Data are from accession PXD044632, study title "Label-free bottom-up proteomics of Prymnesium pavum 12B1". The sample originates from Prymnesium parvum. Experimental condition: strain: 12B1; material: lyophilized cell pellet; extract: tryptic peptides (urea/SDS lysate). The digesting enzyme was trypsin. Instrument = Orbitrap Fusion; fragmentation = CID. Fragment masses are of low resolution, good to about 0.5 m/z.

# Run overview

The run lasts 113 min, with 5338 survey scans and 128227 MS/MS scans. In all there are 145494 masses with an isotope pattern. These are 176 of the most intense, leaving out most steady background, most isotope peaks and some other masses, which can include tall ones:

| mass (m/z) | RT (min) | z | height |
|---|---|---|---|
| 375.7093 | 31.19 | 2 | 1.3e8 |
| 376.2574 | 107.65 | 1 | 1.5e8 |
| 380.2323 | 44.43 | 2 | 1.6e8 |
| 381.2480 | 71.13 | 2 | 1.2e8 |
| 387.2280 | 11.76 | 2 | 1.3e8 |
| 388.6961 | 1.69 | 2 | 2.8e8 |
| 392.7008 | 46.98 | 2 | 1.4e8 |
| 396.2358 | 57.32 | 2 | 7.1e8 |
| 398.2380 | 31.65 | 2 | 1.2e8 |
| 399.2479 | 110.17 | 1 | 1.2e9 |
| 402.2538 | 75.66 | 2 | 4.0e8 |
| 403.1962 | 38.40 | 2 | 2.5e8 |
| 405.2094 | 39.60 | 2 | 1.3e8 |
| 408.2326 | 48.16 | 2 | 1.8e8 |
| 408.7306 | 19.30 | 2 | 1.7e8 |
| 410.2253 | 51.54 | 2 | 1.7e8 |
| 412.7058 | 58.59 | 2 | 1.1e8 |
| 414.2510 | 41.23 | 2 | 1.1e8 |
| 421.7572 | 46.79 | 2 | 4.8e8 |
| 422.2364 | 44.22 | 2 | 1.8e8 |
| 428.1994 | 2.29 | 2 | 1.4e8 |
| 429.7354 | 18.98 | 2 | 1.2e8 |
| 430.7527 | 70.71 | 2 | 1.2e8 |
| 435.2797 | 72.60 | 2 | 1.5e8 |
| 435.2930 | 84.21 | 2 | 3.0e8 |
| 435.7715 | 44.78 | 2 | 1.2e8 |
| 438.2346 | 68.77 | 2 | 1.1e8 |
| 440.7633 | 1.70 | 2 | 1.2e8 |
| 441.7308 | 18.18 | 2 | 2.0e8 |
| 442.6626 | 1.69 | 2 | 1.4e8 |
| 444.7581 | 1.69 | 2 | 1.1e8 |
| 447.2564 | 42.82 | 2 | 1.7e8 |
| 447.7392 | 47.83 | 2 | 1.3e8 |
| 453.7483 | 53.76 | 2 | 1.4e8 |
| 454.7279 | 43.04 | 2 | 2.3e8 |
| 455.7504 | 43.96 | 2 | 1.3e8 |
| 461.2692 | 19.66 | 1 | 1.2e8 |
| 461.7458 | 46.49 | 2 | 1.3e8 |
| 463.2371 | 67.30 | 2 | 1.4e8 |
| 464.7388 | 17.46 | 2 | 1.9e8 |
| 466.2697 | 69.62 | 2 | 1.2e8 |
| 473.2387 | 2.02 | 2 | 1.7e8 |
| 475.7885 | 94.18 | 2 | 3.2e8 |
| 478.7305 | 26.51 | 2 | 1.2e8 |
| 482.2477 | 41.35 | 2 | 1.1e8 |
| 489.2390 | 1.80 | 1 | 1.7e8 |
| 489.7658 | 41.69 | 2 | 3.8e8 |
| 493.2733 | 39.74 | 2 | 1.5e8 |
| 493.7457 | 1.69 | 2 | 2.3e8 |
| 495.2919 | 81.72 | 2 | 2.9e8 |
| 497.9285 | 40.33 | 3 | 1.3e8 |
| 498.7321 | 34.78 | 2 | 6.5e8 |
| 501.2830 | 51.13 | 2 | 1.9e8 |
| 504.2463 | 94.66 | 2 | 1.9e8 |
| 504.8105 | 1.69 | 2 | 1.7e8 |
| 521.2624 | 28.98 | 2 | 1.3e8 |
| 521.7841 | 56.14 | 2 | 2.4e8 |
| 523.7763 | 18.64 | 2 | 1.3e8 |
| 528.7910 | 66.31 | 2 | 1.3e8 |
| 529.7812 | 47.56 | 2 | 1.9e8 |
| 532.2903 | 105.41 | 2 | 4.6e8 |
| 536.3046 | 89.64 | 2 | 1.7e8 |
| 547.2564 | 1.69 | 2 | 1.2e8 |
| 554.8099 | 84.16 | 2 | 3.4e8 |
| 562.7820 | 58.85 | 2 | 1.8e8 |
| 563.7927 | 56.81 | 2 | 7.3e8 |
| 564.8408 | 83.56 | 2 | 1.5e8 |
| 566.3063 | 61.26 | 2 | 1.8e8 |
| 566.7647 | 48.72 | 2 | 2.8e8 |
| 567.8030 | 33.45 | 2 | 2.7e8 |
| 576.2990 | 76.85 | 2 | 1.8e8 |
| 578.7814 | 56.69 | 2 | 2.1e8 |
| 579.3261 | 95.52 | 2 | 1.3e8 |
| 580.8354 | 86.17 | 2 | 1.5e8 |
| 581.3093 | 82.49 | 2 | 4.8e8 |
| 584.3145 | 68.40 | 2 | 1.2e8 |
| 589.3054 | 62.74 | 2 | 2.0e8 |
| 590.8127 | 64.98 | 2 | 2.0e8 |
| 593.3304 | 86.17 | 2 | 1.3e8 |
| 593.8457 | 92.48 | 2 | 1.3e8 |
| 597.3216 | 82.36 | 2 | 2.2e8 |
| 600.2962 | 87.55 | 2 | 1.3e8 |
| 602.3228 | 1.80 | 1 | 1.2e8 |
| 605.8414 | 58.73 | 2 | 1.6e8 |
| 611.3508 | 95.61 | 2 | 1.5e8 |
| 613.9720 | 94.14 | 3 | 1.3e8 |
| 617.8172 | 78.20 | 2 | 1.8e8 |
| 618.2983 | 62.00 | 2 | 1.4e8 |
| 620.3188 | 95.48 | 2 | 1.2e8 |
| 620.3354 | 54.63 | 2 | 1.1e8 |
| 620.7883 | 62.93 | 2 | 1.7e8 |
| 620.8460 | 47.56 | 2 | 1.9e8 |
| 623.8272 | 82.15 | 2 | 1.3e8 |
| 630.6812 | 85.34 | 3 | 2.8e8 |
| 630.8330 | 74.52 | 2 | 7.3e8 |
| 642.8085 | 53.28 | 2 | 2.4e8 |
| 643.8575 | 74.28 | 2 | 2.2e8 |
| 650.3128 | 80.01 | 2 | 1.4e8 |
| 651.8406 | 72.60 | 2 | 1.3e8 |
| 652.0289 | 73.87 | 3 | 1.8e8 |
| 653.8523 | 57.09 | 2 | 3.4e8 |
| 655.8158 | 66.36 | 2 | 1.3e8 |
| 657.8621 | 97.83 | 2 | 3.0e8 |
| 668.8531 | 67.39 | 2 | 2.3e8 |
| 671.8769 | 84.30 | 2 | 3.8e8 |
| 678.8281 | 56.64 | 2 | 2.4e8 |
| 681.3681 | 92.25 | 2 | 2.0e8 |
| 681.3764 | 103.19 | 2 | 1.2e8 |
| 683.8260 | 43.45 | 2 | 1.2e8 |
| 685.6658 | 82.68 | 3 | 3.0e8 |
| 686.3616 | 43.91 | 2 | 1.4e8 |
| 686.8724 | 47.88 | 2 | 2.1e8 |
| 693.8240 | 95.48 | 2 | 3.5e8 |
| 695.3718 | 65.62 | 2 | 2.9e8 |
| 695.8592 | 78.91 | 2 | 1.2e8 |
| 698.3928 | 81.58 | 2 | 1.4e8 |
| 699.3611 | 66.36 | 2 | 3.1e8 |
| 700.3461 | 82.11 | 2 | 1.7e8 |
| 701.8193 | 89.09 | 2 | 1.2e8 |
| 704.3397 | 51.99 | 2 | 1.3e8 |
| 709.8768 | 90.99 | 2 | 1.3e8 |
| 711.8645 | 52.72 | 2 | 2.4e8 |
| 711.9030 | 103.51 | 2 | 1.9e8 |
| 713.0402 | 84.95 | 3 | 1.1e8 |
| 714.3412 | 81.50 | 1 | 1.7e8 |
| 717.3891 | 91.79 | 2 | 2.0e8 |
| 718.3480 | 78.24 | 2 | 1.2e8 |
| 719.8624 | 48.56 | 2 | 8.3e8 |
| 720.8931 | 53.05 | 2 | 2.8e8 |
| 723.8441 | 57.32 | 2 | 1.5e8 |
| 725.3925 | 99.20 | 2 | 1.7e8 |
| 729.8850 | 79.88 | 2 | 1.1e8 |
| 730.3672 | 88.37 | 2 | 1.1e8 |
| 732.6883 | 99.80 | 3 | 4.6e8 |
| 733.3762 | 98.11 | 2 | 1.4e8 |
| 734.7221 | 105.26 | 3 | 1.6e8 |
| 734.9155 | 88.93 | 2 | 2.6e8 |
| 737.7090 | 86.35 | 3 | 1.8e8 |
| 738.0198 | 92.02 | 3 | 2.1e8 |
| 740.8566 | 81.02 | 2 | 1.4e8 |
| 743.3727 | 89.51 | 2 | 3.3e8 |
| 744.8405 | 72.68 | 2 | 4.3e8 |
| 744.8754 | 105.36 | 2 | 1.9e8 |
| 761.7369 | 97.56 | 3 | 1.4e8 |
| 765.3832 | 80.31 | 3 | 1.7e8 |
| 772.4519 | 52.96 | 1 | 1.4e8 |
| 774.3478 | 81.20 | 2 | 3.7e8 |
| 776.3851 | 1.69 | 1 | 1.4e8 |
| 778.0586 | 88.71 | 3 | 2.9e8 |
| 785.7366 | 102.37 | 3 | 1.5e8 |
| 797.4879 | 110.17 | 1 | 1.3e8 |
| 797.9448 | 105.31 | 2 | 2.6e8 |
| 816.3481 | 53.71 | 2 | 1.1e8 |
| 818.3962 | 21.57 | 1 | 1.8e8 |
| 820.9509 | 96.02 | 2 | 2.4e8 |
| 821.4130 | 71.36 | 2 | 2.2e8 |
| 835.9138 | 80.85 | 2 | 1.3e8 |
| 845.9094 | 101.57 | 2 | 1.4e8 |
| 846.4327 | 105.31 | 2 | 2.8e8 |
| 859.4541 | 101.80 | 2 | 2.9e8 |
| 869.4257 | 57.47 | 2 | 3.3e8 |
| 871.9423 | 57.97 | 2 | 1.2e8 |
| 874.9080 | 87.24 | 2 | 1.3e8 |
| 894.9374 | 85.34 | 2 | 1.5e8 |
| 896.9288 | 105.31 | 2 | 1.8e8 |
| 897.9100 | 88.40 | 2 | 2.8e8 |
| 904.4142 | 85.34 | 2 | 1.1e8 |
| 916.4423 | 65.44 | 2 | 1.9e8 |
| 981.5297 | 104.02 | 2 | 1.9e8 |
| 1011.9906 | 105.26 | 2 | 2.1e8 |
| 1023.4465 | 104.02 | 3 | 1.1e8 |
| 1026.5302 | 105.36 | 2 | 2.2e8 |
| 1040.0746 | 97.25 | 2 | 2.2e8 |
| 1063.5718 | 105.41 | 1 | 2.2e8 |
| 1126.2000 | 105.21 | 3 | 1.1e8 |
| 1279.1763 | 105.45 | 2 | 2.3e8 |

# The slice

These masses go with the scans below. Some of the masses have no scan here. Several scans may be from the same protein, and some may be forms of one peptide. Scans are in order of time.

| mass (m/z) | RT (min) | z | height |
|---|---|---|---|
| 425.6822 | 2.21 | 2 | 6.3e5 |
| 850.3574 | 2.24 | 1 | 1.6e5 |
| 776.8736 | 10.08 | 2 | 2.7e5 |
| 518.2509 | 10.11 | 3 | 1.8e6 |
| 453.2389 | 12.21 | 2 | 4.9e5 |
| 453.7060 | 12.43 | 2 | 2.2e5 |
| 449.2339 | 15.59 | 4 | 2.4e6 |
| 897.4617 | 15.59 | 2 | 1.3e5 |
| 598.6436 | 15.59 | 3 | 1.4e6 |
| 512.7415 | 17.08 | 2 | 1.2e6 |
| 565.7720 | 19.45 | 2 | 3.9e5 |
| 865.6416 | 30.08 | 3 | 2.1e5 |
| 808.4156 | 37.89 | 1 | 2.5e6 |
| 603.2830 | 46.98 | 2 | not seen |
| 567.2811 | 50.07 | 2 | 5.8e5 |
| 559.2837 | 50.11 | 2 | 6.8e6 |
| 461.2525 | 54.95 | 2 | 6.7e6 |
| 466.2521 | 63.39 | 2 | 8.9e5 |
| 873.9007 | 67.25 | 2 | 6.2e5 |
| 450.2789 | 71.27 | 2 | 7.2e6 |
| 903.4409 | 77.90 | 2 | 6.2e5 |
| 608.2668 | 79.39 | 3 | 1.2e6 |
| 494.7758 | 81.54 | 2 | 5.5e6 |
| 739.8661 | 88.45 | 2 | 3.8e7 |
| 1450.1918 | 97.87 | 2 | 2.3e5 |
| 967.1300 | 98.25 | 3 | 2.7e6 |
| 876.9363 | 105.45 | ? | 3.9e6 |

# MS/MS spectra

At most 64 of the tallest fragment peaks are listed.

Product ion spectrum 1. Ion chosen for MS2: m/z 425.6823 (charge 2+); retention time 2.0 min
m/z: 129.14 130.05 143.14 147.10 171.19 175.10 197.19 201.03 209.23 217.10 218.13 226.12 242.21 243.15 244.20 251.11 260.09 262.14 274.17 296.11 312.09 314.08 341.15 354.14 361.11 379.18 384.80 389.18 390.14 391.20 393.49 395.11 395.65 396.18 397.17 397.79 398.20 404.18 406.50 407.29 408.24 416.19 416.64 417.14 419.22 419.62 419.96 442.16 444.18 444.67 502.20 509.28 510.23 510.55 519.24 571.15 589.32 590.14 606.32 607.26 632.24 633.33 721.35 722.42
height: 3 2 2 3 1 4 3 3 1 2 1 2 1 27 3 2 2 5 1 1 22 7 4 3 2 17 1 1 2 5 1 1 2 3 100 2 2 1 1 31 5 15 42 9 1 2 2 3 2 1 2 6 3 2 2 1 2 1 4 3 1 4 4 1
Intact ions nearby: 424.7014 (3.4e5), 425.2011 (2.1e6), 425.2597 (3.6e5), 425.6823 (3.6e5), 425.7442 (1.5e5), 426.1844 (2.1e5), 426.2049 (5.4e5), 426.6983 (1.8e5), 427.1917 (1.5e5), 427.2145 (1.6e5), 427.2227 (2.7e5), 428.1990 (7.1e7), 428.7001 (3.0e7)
Fragment matches:
147.10,y1 +K
262.14,y2 +D
391.20,y3 +E
519.24,y4 +Q
260.09,y4^2
721.35,y6 +AM
201.03,b2 +EA
589.32,b5 +MQE
129.14,y1-18
633.33,y5-17
314.08,b3-18
442.16,b4-18
416.64,p-18^2
722.42,y6 iso1
Proposed peptide: EAMQEDK
Confidence: very high
Could also be: none in contention

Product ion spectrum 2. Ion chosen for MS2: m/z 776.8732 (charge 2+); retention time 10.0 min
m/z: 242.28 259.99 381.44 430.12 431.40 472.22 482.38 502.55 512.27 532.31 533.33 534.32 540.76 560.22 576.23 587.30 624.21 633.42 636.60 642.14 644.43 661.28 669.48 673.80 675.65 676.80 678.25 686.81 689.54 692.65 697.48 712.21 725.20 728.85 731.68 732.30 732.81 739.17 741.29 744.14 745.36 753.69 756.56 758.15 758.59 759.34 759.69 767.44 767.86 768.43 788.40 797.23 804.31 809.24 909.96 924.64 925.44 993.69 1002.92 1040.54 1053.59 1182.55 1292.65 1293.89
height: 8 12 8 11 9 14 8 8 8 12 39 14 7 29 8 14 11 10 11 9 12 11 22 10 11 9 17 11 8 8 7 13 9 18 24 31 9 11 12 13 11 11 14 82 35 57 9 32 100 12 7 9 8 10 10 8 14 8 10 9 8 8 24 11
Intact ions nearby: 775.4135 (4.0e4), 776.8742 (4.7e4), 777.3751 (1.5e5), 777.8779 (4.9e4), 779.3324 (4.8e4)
Fragment matches:
431.40,y3 +QQR
532.31,y4 +T
669.48,y5 +H
797.23,y6 +Q
925.44,y7 +Q
1053.59,y8 +Q
1182.55,y9 +E
756.56,b6
482.38,b4-18
472.22,a4
767.86,p-18^2
Proposed peptide: EQIEQQQHTQQR
Confidence: very high
Could also be: none in contention

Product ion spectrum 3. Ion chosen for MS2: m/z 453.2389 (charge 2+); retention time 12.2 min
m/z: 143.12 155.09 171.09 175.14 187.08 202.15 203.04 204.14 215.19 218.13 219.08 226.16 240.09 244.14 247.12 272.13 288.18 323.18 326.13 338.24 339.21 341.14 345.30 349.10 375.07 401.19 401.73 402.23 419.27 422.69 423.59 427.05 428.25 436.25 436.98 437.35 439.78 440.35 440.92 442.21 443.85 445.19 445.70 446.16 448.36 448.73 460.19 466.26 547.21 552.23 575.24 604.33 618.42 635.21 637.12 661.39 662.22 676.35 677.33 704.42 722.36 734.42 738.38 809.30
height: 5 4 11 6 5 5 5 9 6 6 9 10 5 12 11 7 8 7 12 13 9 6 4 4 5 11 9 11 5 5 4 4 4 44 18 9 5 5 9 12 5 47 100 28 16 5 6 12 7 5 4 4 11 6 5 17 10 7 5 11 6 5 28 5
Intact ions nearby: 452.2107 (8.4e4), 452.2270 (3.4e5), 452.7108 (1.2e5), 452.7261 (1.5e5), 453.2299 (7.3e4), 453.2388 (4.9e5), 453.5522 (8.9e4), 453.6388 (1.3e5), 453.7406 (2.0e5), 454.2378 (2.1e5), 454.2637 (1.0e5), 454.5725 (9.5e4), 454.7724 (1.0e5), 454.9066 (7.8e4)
Fragment matches: no ion series assigned
Proposed peptide: not identified

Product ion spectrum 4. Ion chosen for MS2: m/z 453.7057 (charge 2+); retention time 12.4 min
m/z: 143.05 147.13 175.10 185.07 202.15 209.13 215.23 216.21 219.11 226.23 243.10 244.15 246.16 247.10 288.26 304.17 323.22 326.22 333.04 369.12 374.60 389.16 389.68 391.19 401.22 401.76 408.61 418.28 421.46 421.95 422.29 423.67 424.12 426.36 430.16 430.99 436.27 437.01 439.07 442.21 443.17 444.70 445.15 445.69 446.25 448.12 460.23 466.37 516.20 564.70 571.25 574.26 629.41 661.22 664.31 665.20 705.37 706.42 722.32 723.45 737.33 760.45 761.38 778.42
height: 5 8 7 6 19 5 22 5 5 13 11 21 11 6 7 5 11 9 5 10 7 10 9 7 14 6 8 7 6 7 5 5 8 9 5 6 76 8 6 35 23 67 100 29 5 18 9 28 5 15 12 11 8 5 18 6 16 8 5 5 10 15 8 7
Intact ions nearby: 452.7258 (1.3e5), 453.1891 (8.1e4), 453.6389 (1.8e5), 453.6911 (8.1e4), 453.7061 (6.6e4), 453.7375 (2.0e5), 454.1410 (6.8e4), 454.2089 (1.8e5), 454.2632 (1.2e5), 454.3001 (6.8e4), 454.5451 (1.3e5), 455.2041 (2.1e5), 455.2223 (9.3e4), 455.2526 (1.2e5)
Fragment matches:
175.10,y1 +R
246.16,y2 +A
430.16,y4 +PS
219.11,b2 +MS
661.22,b8
574.26,y6 or b7
445.15,p-18^2
Proposed peptide: MSGGGSPSAR
Confidence: moderate
Could also be: SNMNGVER (very low)

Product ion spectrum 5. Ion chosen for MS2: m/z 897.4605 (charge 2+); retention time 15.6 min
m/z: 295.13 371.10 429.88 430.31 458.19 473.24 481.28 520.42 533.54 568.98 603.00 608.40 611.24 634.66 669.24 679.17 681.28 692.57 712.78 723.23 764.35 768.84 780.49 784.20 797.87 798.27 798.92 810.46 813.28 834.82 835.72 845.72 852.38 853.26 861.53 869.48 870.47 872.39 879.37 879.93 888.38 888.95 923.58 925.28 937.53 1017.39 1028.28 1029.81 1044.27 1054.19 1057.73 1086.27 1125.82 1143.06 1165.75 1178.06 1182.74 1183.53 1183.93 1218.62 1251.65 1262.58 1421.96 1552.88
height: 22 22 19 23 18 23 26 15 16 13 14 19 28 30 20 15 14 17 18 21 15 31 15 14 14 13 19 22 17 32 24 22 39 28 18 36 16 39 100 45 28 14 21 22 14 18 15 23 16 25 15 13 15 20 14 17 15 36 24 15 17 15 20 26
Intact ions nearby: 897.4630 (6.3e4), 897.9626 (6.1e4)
Against scan 2, this peptide measures about 241.17 Da heavier. The peaks in common include scan 2's y5, y7 and y9.
Fragment matches:
669.24,y5
925.28,y7 +QQ
1182.74,y9 +EQ
1552.88,y12 +EQI
371.10,b3 +LKE
869.48,b7
1262.58,b10 +QQH
481.28,b4-18
723.23,b6-18
852.38,b7-17
888.38,p-18^2
870.47,b7 iso1
Proposed peptide: LKEQIEQQQHTQQR
Confidence: very high
Could also be: none in contention

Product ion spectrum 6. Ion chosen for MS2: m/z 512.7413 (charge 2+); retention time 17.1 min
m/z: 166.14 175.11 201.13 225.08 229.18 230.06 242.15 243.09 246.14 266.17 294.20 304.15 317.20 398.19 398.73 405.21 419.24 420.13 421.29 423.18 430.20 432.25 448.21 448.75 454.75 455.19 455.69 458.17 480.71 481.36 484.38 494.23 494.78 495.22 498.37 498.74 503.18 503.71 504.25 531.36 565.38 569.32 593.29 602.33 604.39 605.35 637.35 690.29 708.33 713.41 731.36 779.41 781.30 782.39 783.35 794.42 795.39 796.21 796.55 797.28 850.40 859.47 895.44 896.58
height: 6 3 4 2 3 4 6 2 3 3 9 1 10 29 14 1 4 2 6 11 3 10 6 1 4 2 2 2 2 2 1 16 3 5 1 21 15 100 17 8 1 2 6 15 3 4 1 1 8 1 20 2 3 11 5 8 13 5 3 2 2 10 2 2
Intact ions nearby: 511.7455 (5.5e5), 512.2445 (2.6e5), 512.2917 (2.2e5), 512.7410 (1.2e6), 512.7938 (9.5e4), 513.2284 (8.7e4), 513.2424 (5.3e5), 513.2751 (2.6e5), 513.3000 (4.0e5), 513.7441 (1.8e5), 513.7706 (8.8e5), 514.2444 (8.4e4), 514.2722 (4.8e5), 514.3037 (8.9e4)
Fragment matches: no ion series assigned
Proposed peptide: not identified

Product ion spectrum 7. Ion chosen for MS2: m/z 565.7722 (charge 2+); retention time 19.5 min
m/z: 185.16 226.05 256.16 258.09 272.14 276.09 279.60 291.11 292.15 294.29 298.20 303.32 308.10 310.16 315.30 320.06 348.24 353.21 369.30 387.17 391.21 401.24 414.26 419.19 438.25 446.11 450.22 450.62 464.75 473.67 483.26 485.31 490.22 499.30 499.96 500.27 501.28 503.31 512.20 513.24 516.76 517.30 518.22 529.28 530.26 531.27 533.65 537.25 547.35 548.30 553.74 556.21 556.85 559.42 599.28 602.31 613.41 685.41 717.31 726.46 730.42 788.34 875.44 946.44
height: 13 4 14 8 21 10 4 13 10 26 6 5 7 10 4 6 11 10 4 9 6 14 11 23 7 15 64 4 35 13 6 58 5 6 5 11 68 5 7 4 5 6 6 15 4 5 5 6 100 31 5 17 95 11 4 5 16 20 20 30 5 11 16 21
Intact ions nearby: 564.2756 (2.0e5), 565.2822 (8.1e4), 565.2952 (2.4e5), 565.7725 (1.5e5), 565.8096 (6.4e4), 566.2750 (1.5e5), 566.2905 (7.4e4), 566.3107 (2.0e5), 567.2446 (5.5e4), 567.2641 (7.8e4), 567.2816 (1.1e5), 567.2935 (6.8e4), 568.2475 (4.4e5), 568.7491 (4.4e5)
Fragment matches:
446.11,y4
602.31,y5 +R
717.31,y6 +D
788.34,y7 +A
875.44,y8 +S
438.25,y8^2
946.44,y9 +A
473.67,y9^2
185.16,b2 +LA
256.16,b3 +A
414.26,b5 +SA
529.28,b6 +D
685.41,b7 +R
464.75,y9-18^2
500.27,y10-18^2
315.30,a4
556.85,p-18^2
530.26,b6 iso1
Proposed peptide: LAASADRPTND
Confidence: very high
Could also be: none in contention

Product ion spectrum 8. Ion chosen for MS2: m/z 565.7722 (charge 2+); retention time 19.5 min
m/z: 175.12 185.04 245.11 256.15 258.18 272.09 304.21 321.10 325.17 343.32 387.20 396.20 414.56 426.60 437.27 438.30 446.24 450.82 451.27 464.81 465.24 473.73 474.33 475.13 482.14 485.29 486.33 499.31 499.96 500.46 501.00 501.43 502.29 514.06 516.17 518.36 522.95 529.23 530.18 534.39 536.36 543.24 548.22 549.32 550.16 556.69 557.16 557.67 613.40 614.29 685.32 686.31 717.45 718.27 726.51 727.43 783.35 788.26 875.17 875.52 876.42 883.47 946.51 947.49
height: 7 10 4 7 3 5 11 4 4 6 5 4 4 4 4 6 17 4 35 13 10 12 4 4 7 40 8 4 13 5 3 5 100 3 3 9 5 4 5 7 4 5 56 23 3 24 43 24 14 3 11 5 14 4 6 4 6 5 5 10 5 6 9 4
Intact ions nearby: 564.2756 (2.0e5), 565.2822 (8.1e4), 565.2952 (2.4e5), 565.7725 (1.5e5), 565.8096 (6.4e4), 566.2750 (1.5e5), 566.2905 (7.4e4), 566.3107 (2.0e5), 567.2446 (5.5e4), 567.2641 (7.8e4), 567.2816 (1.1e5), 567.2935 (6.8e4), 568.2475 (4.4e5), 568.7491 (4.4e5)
Same precursor as scan 7 and at about the same time. Shared peaks include scan 7's b3, b6, b7, y4, y6, y8, y9 and y9^2.
Fragment matches:
446.24,y4
717.45,y6 +DR
875.52,y8 +SA
946.51,y9 +A
473.73,y9^2
185.04,b2 +LA
256.15,b3 +A
343.32,b4 +S
529.23,b6 +AD
685.32,b7 +R
883.47,b9 +PT
464.81,y9-18^2
325.17,b4-18
396.20,b5-18
557.16,p-18^2
557.67,p-17^2
686.31,b7 iso1
718.27,y6 iso1
876.42,y8 iso1
947.49,y9 iso1
Proposed peptide: LAASADRPTND
Confidence: very high
Could also be: none in contention

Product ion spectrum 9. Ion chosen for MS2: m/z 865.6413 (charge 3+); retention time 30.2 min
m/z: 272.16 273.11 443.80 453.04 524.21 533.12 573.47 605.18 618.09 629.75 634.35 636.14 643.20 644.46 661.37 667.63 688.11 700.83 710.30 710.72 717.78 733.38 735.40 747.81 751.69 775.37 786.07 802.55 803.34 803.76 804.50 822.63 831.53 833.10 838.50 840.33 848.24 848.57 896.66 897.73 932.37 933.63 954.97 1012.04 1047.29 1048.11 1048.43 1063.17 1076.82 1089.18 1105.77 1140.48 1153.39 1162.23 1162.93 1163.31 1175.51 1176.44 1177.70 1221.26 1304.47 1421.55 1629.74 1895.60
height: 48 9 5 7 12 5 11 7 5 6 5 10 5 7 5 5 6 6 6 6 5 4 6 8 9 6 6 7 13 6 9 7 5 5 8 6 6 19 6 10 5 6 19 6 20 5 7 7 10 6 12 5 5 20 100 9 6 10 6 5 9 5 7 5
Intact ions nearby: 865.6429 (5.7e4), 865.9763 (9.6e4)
Fragment matches:
272.16,y2 +PR
803.34,y7
932.37,y8 +E
1047.29,y9 +D
1176.44,y10 +E
897.73,y15^2
1175.51,b10
1304.47,b11 +E
710.30,b12^2 +D
1012.04,b17^2
1076.82,b18^2 +E
1162.23,b20^2 +GD
1153.39,b20-18^2
1048.11,y9 iso1
Proposed peptide: NKADEDEEDEEDEDEDDEGDPR
Confidence: very high
Could also be: none in contention

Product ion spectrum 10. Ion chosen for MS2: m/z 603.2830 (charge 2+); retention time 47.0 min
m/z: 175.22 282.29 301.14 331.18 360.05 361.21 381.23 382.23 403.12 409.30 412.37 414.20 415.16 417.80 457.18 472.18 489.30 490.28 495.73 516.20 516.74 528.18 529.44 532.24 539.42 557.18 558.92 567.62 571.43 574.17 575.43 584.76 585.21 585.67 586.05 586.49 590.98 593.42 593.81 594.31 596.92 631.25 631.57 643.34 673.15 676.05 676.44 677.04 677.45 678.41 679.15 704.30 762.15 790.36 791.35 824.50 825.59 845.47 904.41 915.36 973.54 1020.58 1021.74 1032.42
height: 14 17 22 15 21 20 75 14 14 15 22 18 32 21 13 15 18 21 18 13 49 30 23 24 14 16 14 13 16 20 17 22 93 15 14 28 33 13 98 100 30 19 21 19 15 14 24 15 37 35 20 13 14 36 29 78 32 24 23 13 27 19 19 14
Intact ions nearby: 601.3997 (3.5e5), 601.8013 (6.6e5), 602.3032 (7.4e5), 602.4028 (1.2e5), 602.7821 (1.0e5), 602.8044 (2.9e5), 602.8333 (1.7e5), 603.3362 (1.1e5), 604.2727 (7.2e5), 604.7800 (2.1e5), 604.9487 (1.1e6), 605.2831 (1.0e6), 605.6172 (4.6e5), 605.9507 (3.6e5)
Fragment matches: no ion series assigned
Proposed peptide: no peptide assigned

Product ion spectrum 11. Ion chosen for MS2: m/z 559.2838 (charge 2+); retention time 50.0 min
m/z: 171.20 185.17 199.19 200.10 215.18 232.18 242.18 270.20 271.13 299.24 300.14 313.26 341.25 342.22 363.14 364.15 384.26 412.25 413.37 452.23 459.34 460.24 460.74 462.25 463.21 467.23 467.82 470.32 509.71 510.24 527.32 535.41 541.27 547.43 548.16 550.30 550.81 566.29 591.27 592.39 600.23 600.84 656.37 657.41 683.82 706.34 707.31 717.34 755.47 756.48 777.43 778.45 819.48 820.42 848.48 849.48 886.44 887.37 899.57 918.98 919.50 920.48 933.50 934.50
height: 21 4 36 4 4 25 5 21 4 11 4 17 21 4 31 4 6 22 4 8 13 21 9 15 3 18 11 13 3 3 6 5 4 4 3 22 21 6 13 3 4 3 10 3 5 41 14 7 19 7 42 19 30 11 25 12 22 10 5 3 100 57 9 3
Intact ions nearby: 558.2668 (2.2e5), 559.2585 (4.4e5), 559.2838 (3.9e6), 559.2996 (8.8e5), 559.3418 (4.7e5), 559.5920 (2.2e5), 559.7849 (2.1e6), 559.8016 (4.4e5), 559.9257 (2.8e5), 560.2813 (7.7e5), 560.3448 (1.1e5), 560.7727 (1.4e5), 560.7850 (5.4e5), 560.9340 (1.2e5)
Fragment matches:
232.18,y2 +GR
363.14,y3 +M
462.25,y4 +V
591.27,y5 +E
706.34,y6 +D
777.43,y7 +A
848.48,y8 +A
919.50,y9 +A
460.24,y9^2
199.19,b2 +VV
270.20,b3 +A
341.25,b4 +A
412.25,b5 +A
527.32,b6 +D
656.37,b7 +E
755.47,b8 +V
886.44,b9 +M
215.18,y2-17
171.20,a2
242.18,a3
313.26,a4
384.26,a5
550.30,p-18^2
364.15,y3 iso1
413.37,b5 iso1
463.21,y4 iso1
592.39,y5 iso1
657.41,b7 iso1
707.31,y6 iso1
756.48,b8 iso1
778.45,y7 iso1
849.48,y8 iso1
887.37,b9 iso1
920.48,y9 iso1
Proposed peptide: VVAAADEVMGR
Confidence: very high
Could also be: none in contention

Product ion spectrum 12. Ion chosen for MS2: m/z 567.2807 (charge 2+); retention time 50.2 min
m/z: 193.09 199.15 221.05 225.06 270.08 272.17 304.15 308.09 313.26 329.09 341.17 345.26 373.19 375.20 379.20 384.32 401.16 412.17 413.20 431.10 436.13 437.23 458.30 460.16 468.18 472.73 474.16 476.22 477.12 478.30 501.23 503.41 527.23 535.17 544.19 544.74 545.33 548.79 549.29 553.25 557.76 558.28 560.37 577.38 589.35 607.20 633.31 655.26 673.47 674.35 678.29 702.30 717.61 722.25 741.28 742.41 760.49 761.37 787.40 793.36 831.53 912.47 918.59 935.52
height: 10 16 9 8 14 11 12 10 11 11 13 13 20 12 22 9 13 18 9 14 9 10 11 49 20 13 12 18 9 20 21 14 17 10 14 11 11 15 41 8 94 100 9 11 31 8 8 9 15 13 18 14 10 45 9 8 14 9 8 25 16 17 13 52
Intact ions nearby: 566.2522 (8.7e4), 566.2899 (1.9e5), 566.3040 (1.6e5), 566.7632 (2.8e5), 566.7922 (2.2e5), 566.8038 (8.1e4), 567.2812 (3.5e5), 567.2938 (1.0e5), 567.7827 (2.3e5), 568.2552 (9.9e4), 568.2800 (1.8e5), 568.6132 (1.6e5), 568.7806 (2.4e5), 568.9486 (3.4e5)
Against scan 11, the neutral mass is about 15.99 Da heavier. The peaks in common include scan 11's b2, b3, b4, b5 and b6. Moved by the same mass: scan 11's y3 to 379.20, y4 to 478.30, y5 to 607.20, y6 to 722.25, y7 to 793.36.
Fragment matches:
379.20,y3 +M(ox)GR
478.30,y4 +V
607.20,y5 +E
722.25,y6 +D
793.36,y7 +A
935.52,y9 +AA
199.15,b2 +VV
270.08,b3 +A
341.17,b4 +A
412.17,b5 +A
527.23,b6 +D
460.16,y4-18
313.26,a4
558.28,p-18^2
Proposed peptide: VVAAADEVM(ox)GR
Confidence: very high
Could also be: none in contention

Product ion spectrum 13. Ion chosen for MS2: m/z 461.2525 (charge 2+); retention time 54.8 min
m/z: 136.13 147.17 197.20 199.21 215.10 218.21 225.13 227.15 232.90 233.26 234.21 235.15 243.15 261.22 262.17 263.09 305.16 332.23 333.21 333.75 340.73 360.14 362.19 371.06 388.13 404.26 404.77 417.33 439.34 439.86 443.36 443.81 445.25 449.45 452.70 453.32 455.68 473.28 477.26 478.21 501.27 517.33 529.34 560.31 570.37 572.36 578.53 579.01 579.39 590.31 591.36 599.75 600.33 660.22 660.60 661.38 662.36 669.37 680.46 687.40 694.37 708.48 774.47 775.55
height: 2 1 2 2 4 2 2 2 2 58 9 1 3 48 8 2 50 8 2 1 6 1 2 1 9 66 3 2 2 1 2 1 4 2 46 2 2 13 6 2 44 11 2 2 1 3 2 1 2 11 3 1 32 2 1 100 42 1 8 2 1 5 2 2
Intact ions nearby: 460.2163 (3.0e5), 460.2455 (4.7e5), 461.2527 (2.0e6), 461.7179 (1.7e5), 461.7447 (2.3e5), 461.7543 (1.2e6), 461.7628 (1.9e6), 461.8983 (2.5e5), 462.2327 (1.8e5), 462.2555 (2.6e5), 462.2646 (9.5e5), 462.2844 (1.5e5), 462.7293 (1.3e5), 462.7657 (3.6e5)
Fragment matches:
362.19,y4
477.26,y5 +D
590.31,y6 +L
661.38,y7 +A
388.13,y8^2 +I
261.22,b2 +FI
332.23,b3 +A
445.25,b4 +L
560.31,b5 +D
572.36,y6-18
243.15,b2-18
233.26,a2
452.70,p-18^2
478.21,y5 iso1
591.36,y6 iso1
662.36,y7 iso1
Proposed peptide: FIALDASGK
Confidence: very high
Could also be: none in contention

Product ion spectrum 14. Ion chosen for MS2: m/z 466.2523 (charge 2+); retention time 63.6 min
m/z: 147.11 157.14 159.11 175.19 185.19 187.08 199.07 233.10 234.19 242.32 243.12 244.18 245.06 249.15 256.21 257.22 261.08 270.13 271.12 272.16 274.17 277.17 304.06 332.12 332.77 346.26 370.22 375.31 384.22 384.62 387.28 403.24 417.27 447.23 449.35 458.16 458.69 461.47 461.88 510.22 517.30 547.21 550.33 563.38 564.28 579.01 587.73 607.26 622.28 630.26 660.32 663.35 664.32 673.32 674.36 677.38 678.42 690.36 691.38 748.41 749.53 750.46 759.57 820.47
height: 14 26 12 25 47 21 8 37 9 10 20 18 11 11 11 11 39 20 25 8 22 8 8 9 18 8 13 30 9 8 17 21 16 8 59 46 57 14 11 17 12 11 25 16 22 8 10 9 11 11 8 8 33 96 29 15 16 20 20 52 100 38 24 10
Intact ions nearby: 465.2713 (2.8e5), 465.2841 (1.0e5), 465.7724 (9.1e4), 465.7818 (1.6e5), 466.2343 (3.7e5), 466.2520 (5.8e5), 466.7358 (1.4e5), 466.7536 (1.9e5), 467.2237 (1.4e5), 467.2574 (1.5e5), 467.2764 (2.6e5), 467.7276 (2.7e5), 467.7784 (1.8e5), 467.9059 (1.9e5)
Fragment matches: no ion series assigned
Proposed peptide: no peptide assigned

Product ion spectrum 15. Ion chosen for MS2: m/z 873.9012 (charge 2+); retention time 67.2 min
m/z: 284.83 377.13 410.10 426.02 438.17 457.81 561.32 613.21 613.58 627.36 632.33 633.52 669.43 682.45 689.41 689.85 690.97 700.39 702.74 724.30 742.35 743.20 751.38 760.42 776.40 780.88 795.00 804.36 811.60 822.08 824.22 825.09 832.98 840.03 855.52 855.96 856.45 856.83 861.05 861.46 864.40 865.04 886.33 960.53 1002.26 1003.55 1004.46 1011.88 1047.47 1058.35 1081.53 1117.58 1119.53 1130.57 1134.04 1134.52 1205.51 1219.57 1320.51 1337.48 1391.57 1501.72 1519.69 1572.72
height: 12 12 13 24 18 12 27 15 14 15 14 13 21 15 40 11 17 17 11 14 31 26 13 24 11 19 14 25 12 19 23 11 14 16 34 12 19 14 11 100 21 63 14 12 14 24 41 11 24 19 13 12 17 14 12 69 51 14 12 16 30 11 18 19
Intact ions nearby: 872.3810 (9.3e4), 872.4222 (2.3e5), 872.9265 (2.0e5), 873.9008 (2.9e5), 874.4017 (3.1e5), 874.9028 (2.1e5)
Fragment matches:
561.32,y5
632.33,y6 +A
689.41,y7 +G
804.36,y8 +D
861.46,y9 +G
1047.47,y10 +W
1134.52,y11 +S
1205.51,y12 +A
1320.51,y13 +D
1391.57,y14 +A
1519.69,y15 +Q
760.42,y15^2
613.21,b6
700.39,b7 +S
886.33,b8 +W
1058.35,b10 +GD
1501.72,b15
1572.72,b16 +A
865.04,p-18^2
Proposed peptide: VQQADASWGDGADSLAR
Confidence: very high
Could also be: none in contention

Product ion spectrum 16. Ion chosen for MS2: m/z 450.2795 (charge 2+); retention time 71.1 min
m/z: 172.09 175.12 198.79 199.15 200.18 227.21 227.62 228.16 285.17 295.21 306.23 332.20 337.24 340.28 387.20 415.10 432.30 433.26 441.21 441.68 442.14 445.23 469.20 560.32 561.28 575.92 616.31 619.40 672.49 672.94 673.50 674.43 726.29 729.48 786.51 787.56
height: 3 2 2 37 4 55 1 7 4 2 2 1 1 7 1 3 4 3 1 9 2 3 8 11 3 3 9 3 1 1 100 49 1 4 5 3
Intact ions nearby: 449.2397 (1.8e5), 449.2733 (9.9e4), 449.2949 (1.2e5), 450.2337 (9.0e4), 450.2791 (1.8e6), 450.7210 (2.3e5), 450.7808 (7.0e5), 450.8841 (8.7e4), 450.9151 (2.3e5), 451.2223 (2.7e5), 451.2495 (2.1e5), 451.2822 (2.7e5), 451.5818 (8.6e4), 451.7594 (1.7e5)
Fragment matches:
332.20,y3 +NAK
445.23,y4 +L
560.32,y5 +D
673.50,y6 +L
786.51,y7 +L
227.21,b2 +IL
340.28,b3 +L
199.15,a2
561.28,y5 iso1
674.43,y6 iso1
787.56,y7 iso1
Proposed peptide: ILLDLNAK
Confidence: very high
Could also be: none in contention

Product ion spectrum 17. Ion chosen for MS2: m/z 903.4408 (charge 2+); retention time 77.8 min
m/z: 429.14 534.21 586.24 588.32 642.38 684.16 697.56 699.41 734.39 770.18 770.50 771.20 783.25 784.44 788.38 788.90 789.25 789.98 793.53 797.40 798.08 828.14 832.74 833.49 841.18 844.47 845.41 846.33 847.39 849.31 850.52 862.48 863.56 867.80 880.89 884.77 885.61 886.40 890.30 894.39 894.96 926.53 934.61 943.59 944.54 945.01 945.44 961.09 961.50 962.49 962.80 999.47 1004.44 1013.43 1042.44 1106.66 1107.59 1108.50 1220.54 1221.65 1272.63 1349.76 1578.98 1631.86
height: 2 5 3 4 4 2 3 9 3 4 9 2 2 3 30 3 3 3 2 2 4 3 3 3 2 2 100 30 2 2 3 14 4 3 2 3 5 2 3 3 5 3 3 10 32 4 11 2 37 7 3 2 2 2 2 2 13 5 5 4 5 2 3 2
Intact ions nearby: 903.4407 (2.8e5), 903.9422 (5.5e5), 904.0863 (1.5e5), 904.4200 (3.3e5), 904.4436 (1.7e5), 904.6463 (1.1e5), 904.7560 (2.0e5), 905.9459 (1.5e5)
Fragment matches:
534.21,y4
845.41,y7 +PDV
944.54,y8 +V
1107.59,y9 +Y
1220.54,y10 +L
1349.76,y11 +E
586.24,b5
699.41,b6 +L
862.48,b7 +Y
961.50,b8 +V
1272.63,b11 +PDV
1631.86,b14 +C(cam)QA
926.53,y8-18
844.47,b7-18
943.59,b8-18
846.33,y7 iso1
863.56,b7 iso1
962.49,b8 iso1
1108.50,y9 iso1
1221.65,y10 iso1
Proposed peptide: VQTQELYVPDVC(cam)QAR
Confidence: very high
Could also be: none in contention

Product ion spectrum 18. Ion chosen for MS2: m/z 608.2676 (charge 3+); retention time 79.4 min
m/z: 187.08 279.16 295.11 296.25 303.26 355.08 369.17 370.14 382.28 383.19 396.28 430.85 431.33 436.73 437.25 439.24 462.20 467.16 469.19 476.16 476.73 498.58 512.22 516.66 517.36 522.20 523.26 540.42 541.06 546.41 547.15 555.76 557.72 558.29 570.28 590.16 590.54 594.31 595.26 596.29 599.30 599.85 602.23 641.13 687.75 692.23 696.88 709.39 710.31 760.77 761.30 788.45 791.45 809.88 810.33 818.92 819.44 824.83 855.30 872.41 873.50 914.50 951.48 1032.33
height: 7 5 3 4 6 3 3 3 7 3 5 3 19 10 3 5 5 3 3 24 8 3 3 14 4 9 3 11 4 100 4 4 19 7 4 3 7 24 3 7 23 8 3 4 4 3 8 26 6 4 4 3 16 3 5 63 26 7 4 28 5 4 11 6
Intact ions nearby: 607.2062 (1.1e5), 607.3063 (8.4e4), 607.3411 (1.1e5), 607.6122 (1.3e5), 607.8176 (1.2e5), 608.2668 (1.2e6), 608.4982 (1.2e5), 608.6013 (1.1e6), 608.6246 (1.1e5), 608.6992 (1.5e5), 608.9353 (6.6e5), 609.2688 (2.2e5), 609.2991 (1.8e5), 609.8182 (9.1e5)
Fragment matches:
303.26,y2 +QR
431.33,y3 +Q
594.31,y4 +Y
709.39,y5 +D
872.41,y6 +Y
436.73,y6^2
516.66,y7^2 +C(cam)
818.92,y12^2
546.41,y12^3
187.08,b2 +DA
791.45,b7
396.28,b7^2
951.48,b8 +C(cam)
476.16,b8^2
557.72,b9^2 +Y
696.88,b11^2 +DY
595.26,y4 iso1
710.31,y5 iso1
873.50,y6 iso1
Proposed peptide: DAPAHWLC(cam)YDYQQR
Confidence: very high
Could also be: none in contention

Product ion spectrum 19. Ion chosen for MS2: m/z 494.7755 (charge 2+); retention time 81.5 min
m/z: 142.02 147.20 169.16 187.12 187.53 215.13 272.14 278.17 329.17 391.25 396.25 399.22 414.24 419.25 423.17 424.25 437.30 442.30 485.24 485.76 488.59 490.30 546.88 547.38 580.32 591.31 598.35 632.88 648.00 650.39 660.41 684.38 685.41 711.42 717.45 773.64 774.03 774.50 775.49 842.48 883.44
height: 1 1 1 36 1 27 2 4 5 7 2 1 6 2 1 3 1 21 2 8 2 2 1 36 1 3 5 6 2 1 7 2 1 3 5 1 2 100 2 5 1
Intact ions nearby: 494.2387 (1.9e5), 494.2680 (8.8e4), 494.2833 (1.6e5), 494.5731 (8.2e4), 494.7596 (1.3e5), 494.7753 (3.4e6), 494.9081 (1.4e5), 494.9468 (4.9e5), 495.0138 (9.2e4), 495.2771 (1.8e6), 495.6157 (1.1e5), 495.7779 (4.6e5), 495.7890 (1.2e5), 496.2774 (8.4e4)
Fragment matches:
278.17,y2 +MK
391.25,y3 +L
490.30,y4 +V
547.38,y5 +G
660.41,y6 +I
717.45,y7 +G
774.50,y8 +G
215.13,b2 +DV
272.14,b3 +G
329.17,b4 +G
442.30,b5 +I
598.35,b7 +GV
711.42,b8 +L
842.48,b9 +M
424.25,b5-18
187.12,a2
414.24,a5
485.76,p-18^2
775.49,y8 iso1
Proposed peptide: DVGGIGVLMK
Confidence: very high
Could also be: none in contention

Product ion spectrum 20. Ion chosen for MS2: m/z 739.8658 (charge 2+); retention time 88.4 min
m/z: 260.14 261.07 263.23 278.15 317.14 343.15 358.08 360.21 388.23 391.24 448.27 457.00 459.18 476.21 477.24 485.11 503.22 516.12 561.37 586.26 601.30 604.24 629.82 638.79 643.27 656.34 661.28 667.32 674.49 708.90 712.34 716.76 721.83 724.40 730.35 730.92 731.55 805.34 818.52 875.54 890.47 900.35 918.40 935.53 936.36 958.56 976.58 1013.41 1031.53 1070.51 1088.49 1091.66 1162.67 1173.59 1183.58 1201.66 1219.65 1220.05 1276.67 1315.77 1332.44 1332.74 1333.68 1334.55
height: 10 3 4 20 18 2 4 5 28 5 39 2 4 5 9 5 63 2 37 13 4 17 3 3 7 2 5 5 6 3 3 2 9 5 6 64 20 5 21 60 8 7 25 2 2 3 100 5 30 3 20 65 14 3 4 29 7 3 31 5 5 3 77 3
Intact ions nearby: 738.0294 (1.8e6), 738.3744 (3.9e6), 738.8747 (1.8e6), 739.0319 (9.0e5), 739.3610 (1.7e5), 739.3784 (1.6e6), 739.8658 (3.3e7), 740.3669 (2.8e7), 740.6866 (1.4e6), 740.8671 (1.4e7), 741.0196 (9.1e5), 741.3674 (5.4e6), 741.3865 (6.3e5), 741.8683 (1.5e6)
Fragment matches:
503.22,y4
1091.66,y9
976.58,b8
1333.68,y11-17
958.56,b8-18
1315.77,b11-17
360.21,a3
260.14,b2 or y2
388.23,b3 or y3
1201.66,y10-18 or b10-18
730.92,p-18^2
1334.55,y11-17 iso1
Proposed peptide: QMKEAMQEDKLK
Confidence: moderate
Could also be: none in contention

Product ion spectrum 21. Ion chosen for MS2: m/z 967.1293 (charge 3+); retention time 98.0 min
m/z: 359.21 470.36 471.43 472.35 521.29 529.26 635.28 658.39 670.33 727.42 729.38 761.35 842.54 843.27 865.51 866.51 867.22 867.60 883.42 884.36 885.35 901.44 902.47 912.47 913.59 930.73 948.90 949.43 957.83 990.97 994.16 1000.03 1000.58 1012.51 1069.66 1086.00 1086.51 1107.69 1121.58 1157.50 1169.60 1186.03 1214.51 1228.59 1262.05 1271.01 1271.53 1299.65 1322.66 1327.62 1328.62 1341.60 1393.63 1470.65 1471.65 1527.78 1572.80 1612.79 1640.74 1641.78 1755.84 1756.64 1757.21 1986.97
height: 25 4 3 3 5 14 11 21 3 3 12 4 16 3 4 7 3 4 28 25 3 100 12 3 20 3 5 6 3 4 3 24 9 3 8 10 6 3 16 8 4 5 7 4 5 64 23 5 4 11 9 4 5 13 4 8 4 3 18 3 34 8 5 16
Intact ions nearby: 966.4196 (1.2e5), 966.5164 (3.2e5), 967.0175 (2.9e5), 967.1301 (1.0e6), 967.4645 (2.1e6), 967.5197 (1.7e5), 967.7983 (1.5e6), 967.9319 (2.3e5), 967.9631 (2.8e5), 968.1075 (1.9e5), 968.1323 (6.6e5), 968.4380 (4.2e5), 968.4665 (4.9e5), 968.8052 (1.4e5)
Fragment matches:
359.21,y3 +DPK
472.35,y4 +L
529.26,y5 +G
658.39,y6 +E
729.38,y7 +A
842.54,y8 +L
913.59,y9 +A
1012.51,y10 +V
1069.66,y11 +G
1299.65,y13 +TE
1000.03,y21^2
1157.50,y25^2
901.44,b10
1169.60,b13 +PGN
1986.97,b22
994.16,b22^2
1086.00,b24^2 +AL
1186.03,b26^2 +AE
1271.01,b28^2 +GL
727.42,b8-18
883.42,b10-18
670.33,b15-18^2
1121.58,y24^2 or b25^2
902.47,b10 iso1
Proposed peptide: ANNEASASGVPGNTSTAATEGVALAEGLDPK
Confidence: high
Could also be: none in contention

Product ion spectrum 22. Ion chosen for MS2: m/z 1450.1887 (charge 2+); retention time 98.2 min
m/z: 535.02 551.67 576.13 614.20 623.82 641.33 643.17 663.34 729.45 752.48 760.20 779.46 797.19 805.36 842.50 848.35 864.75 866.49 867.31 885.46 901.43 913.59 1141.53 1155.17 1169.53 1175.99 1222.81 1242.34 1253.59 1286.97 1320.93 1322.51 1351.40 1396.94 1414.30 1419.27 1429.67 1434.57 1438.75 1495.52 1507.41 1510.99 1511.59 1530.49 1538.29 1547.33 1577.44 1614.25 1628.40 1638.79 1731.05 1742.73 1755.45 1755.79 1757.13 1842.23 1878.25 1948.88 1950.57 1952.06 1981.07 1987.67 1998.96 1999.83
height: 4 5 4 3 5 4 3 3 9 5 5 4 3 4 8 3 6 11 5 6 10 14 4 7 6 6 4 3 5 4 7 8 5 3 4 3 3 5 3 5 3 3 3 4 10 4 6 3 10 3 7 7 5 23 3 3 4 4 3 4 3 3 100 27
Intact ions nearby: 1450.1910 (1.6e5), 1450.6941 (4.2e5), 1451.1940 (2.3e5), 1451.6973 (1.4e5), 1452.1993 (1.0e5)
The same neutral mass as scan 21, in a different charge state and at about the same time. The peaks in common include that scan's b10, b13, y7, y8 and y9.
Fragment matches:
729.45,y7
842.50,y8 +L
913.59,y9 +A
1731.05,y18
1998.96,y21 +PGN
901.43,b10
1169.53,b13 +PGN
1981.07,y21-18
1253.59,b14-17
1141.53,a13
1999.83,y21 iso1
Proposed peptide: ANNEASASGVPGNTSTAATEGVALAEGLDPK
Confidence: low
Could also be: none in contention

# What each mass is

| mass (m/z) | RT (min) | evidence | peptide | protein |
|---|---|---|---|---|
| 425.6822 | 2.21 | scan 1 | EAMQEDK | SAM domain-containing protein (A0AB34K6Q6) |
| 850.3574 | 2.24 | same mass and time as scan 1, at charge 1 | EAMQEDK | SAM domain-containing protein (A0AB34K6Q6) |
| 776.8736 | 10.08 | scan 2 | EQIEQQQHTQQR | SAM domain-containing protein (A0AB34K6Q6) |
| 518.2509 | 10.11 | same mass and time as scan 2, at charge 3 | EQIEQQQHTQQR | SAM domain-containing protein (A0AB34K6Q6) |
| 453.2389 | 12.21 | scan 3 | no label | - |
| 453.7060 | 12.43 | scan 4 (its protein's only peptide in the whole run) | MSGGGSPSAR (uncertain) | PLOD1-3-like GT domain-containing protein (A0AB34K2P9), if the peptide is right (rests on one peptide) |
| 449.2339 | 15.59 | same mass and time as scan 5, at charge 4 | LKEQIEQQQHTQQR | SAM domain-containing protein (A0AB34K6Q6) |
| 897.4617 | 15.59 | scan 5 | LKEQIEQQQHTQQR | SAM domain-containing protein (A0AB34K6Q6) |
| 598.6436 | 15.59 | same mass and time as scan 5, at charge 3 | LKEQIEQQQHTQQR | SAM domain-containing protein (A0AB34K6Q6) |
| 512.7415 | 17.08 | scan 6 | no label | - |
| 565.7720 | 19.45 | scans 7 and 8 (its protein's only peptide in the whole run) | LAASADRPTND | Holocytochrome c-type synthase (A0AB34JKY1) (rests on one peptide) |
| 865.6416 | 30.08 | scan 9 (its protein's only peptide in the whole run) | NKADEDEEDEEDEDEDDEGDPR | RNA polymerase-associated protein LEO1 (A0AB34JRI0) (rests on one peptide) |
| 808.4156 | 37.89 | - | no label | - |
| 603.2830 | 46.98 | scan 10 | no label | - |
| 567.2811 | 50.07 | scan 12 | VVAAADEVM(ox)GR | SAM domain-containing protein (A0AB34K6Q6) |
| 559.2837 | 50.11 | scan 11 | VVAAADEVMGR | SAM domain-containing protein (A0AB34K6Q6) |
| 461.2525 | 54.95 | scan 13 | FIALDASGK | SAM domain-containing protein (A0AB34K6Q6) |
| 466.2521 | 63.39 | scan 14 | no label | - |
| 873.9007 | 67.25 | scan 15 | VQQADASWGDGADSLAR | Erythromycin biosynthesis protein CIII-like C-terminal domain-containing protein (A0AB34JVQ3) |
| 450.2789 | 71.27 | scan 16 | ILLDLNAK | SAM domain-containing protein (A0AB34K6Q6) |
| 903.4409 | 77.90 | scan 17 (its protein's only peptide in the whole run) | VQTQELYVPDVC(cam)QAR | peptidylprolyl isomerase (A0AB34K5S9) (rests on one peptide) |
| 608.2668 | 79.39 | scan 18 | DAPAHWLC(cam)YDYQQR | SAM domain-containing protein (A0AB34K6Q6) |
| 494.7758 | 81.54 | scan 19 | DVGGIGVLMK | SAM domain-containing protein (A0AB34K6Q6) |
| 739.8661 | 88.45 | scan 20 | QMKEAMQEDKLK (uncertain) | SAM domain-containing protein (A0AB34K6Q6), if the peptide is right |
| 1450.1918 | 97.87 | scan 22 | ANNEASASGVPGNTSTAATEGVALAEGLDPK (uncertain) | SAM domain-containing protein (A0AB34K6Q6), if the peptide is right |
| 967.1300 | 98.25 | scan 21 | ANNEASASGVPGNTSTAATEGVALAEGLDPK | SAM domain-containing protein (A0AB34K6Q6) |
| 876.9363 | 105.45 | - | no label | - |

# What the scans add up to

- Scans 1, 2, 5, 11, 12, 13, 16, 18, 19 and 21: 9 peptides of SAM domain-containing protein (AB1Y20_010210, A0AB34K6Q6). These scans cover residues 147-153, 165-178, 226-256, 264-272, 342-365, 408-418 and 426-433 of its 460 residues. Scans 20 and 22 may belong here too.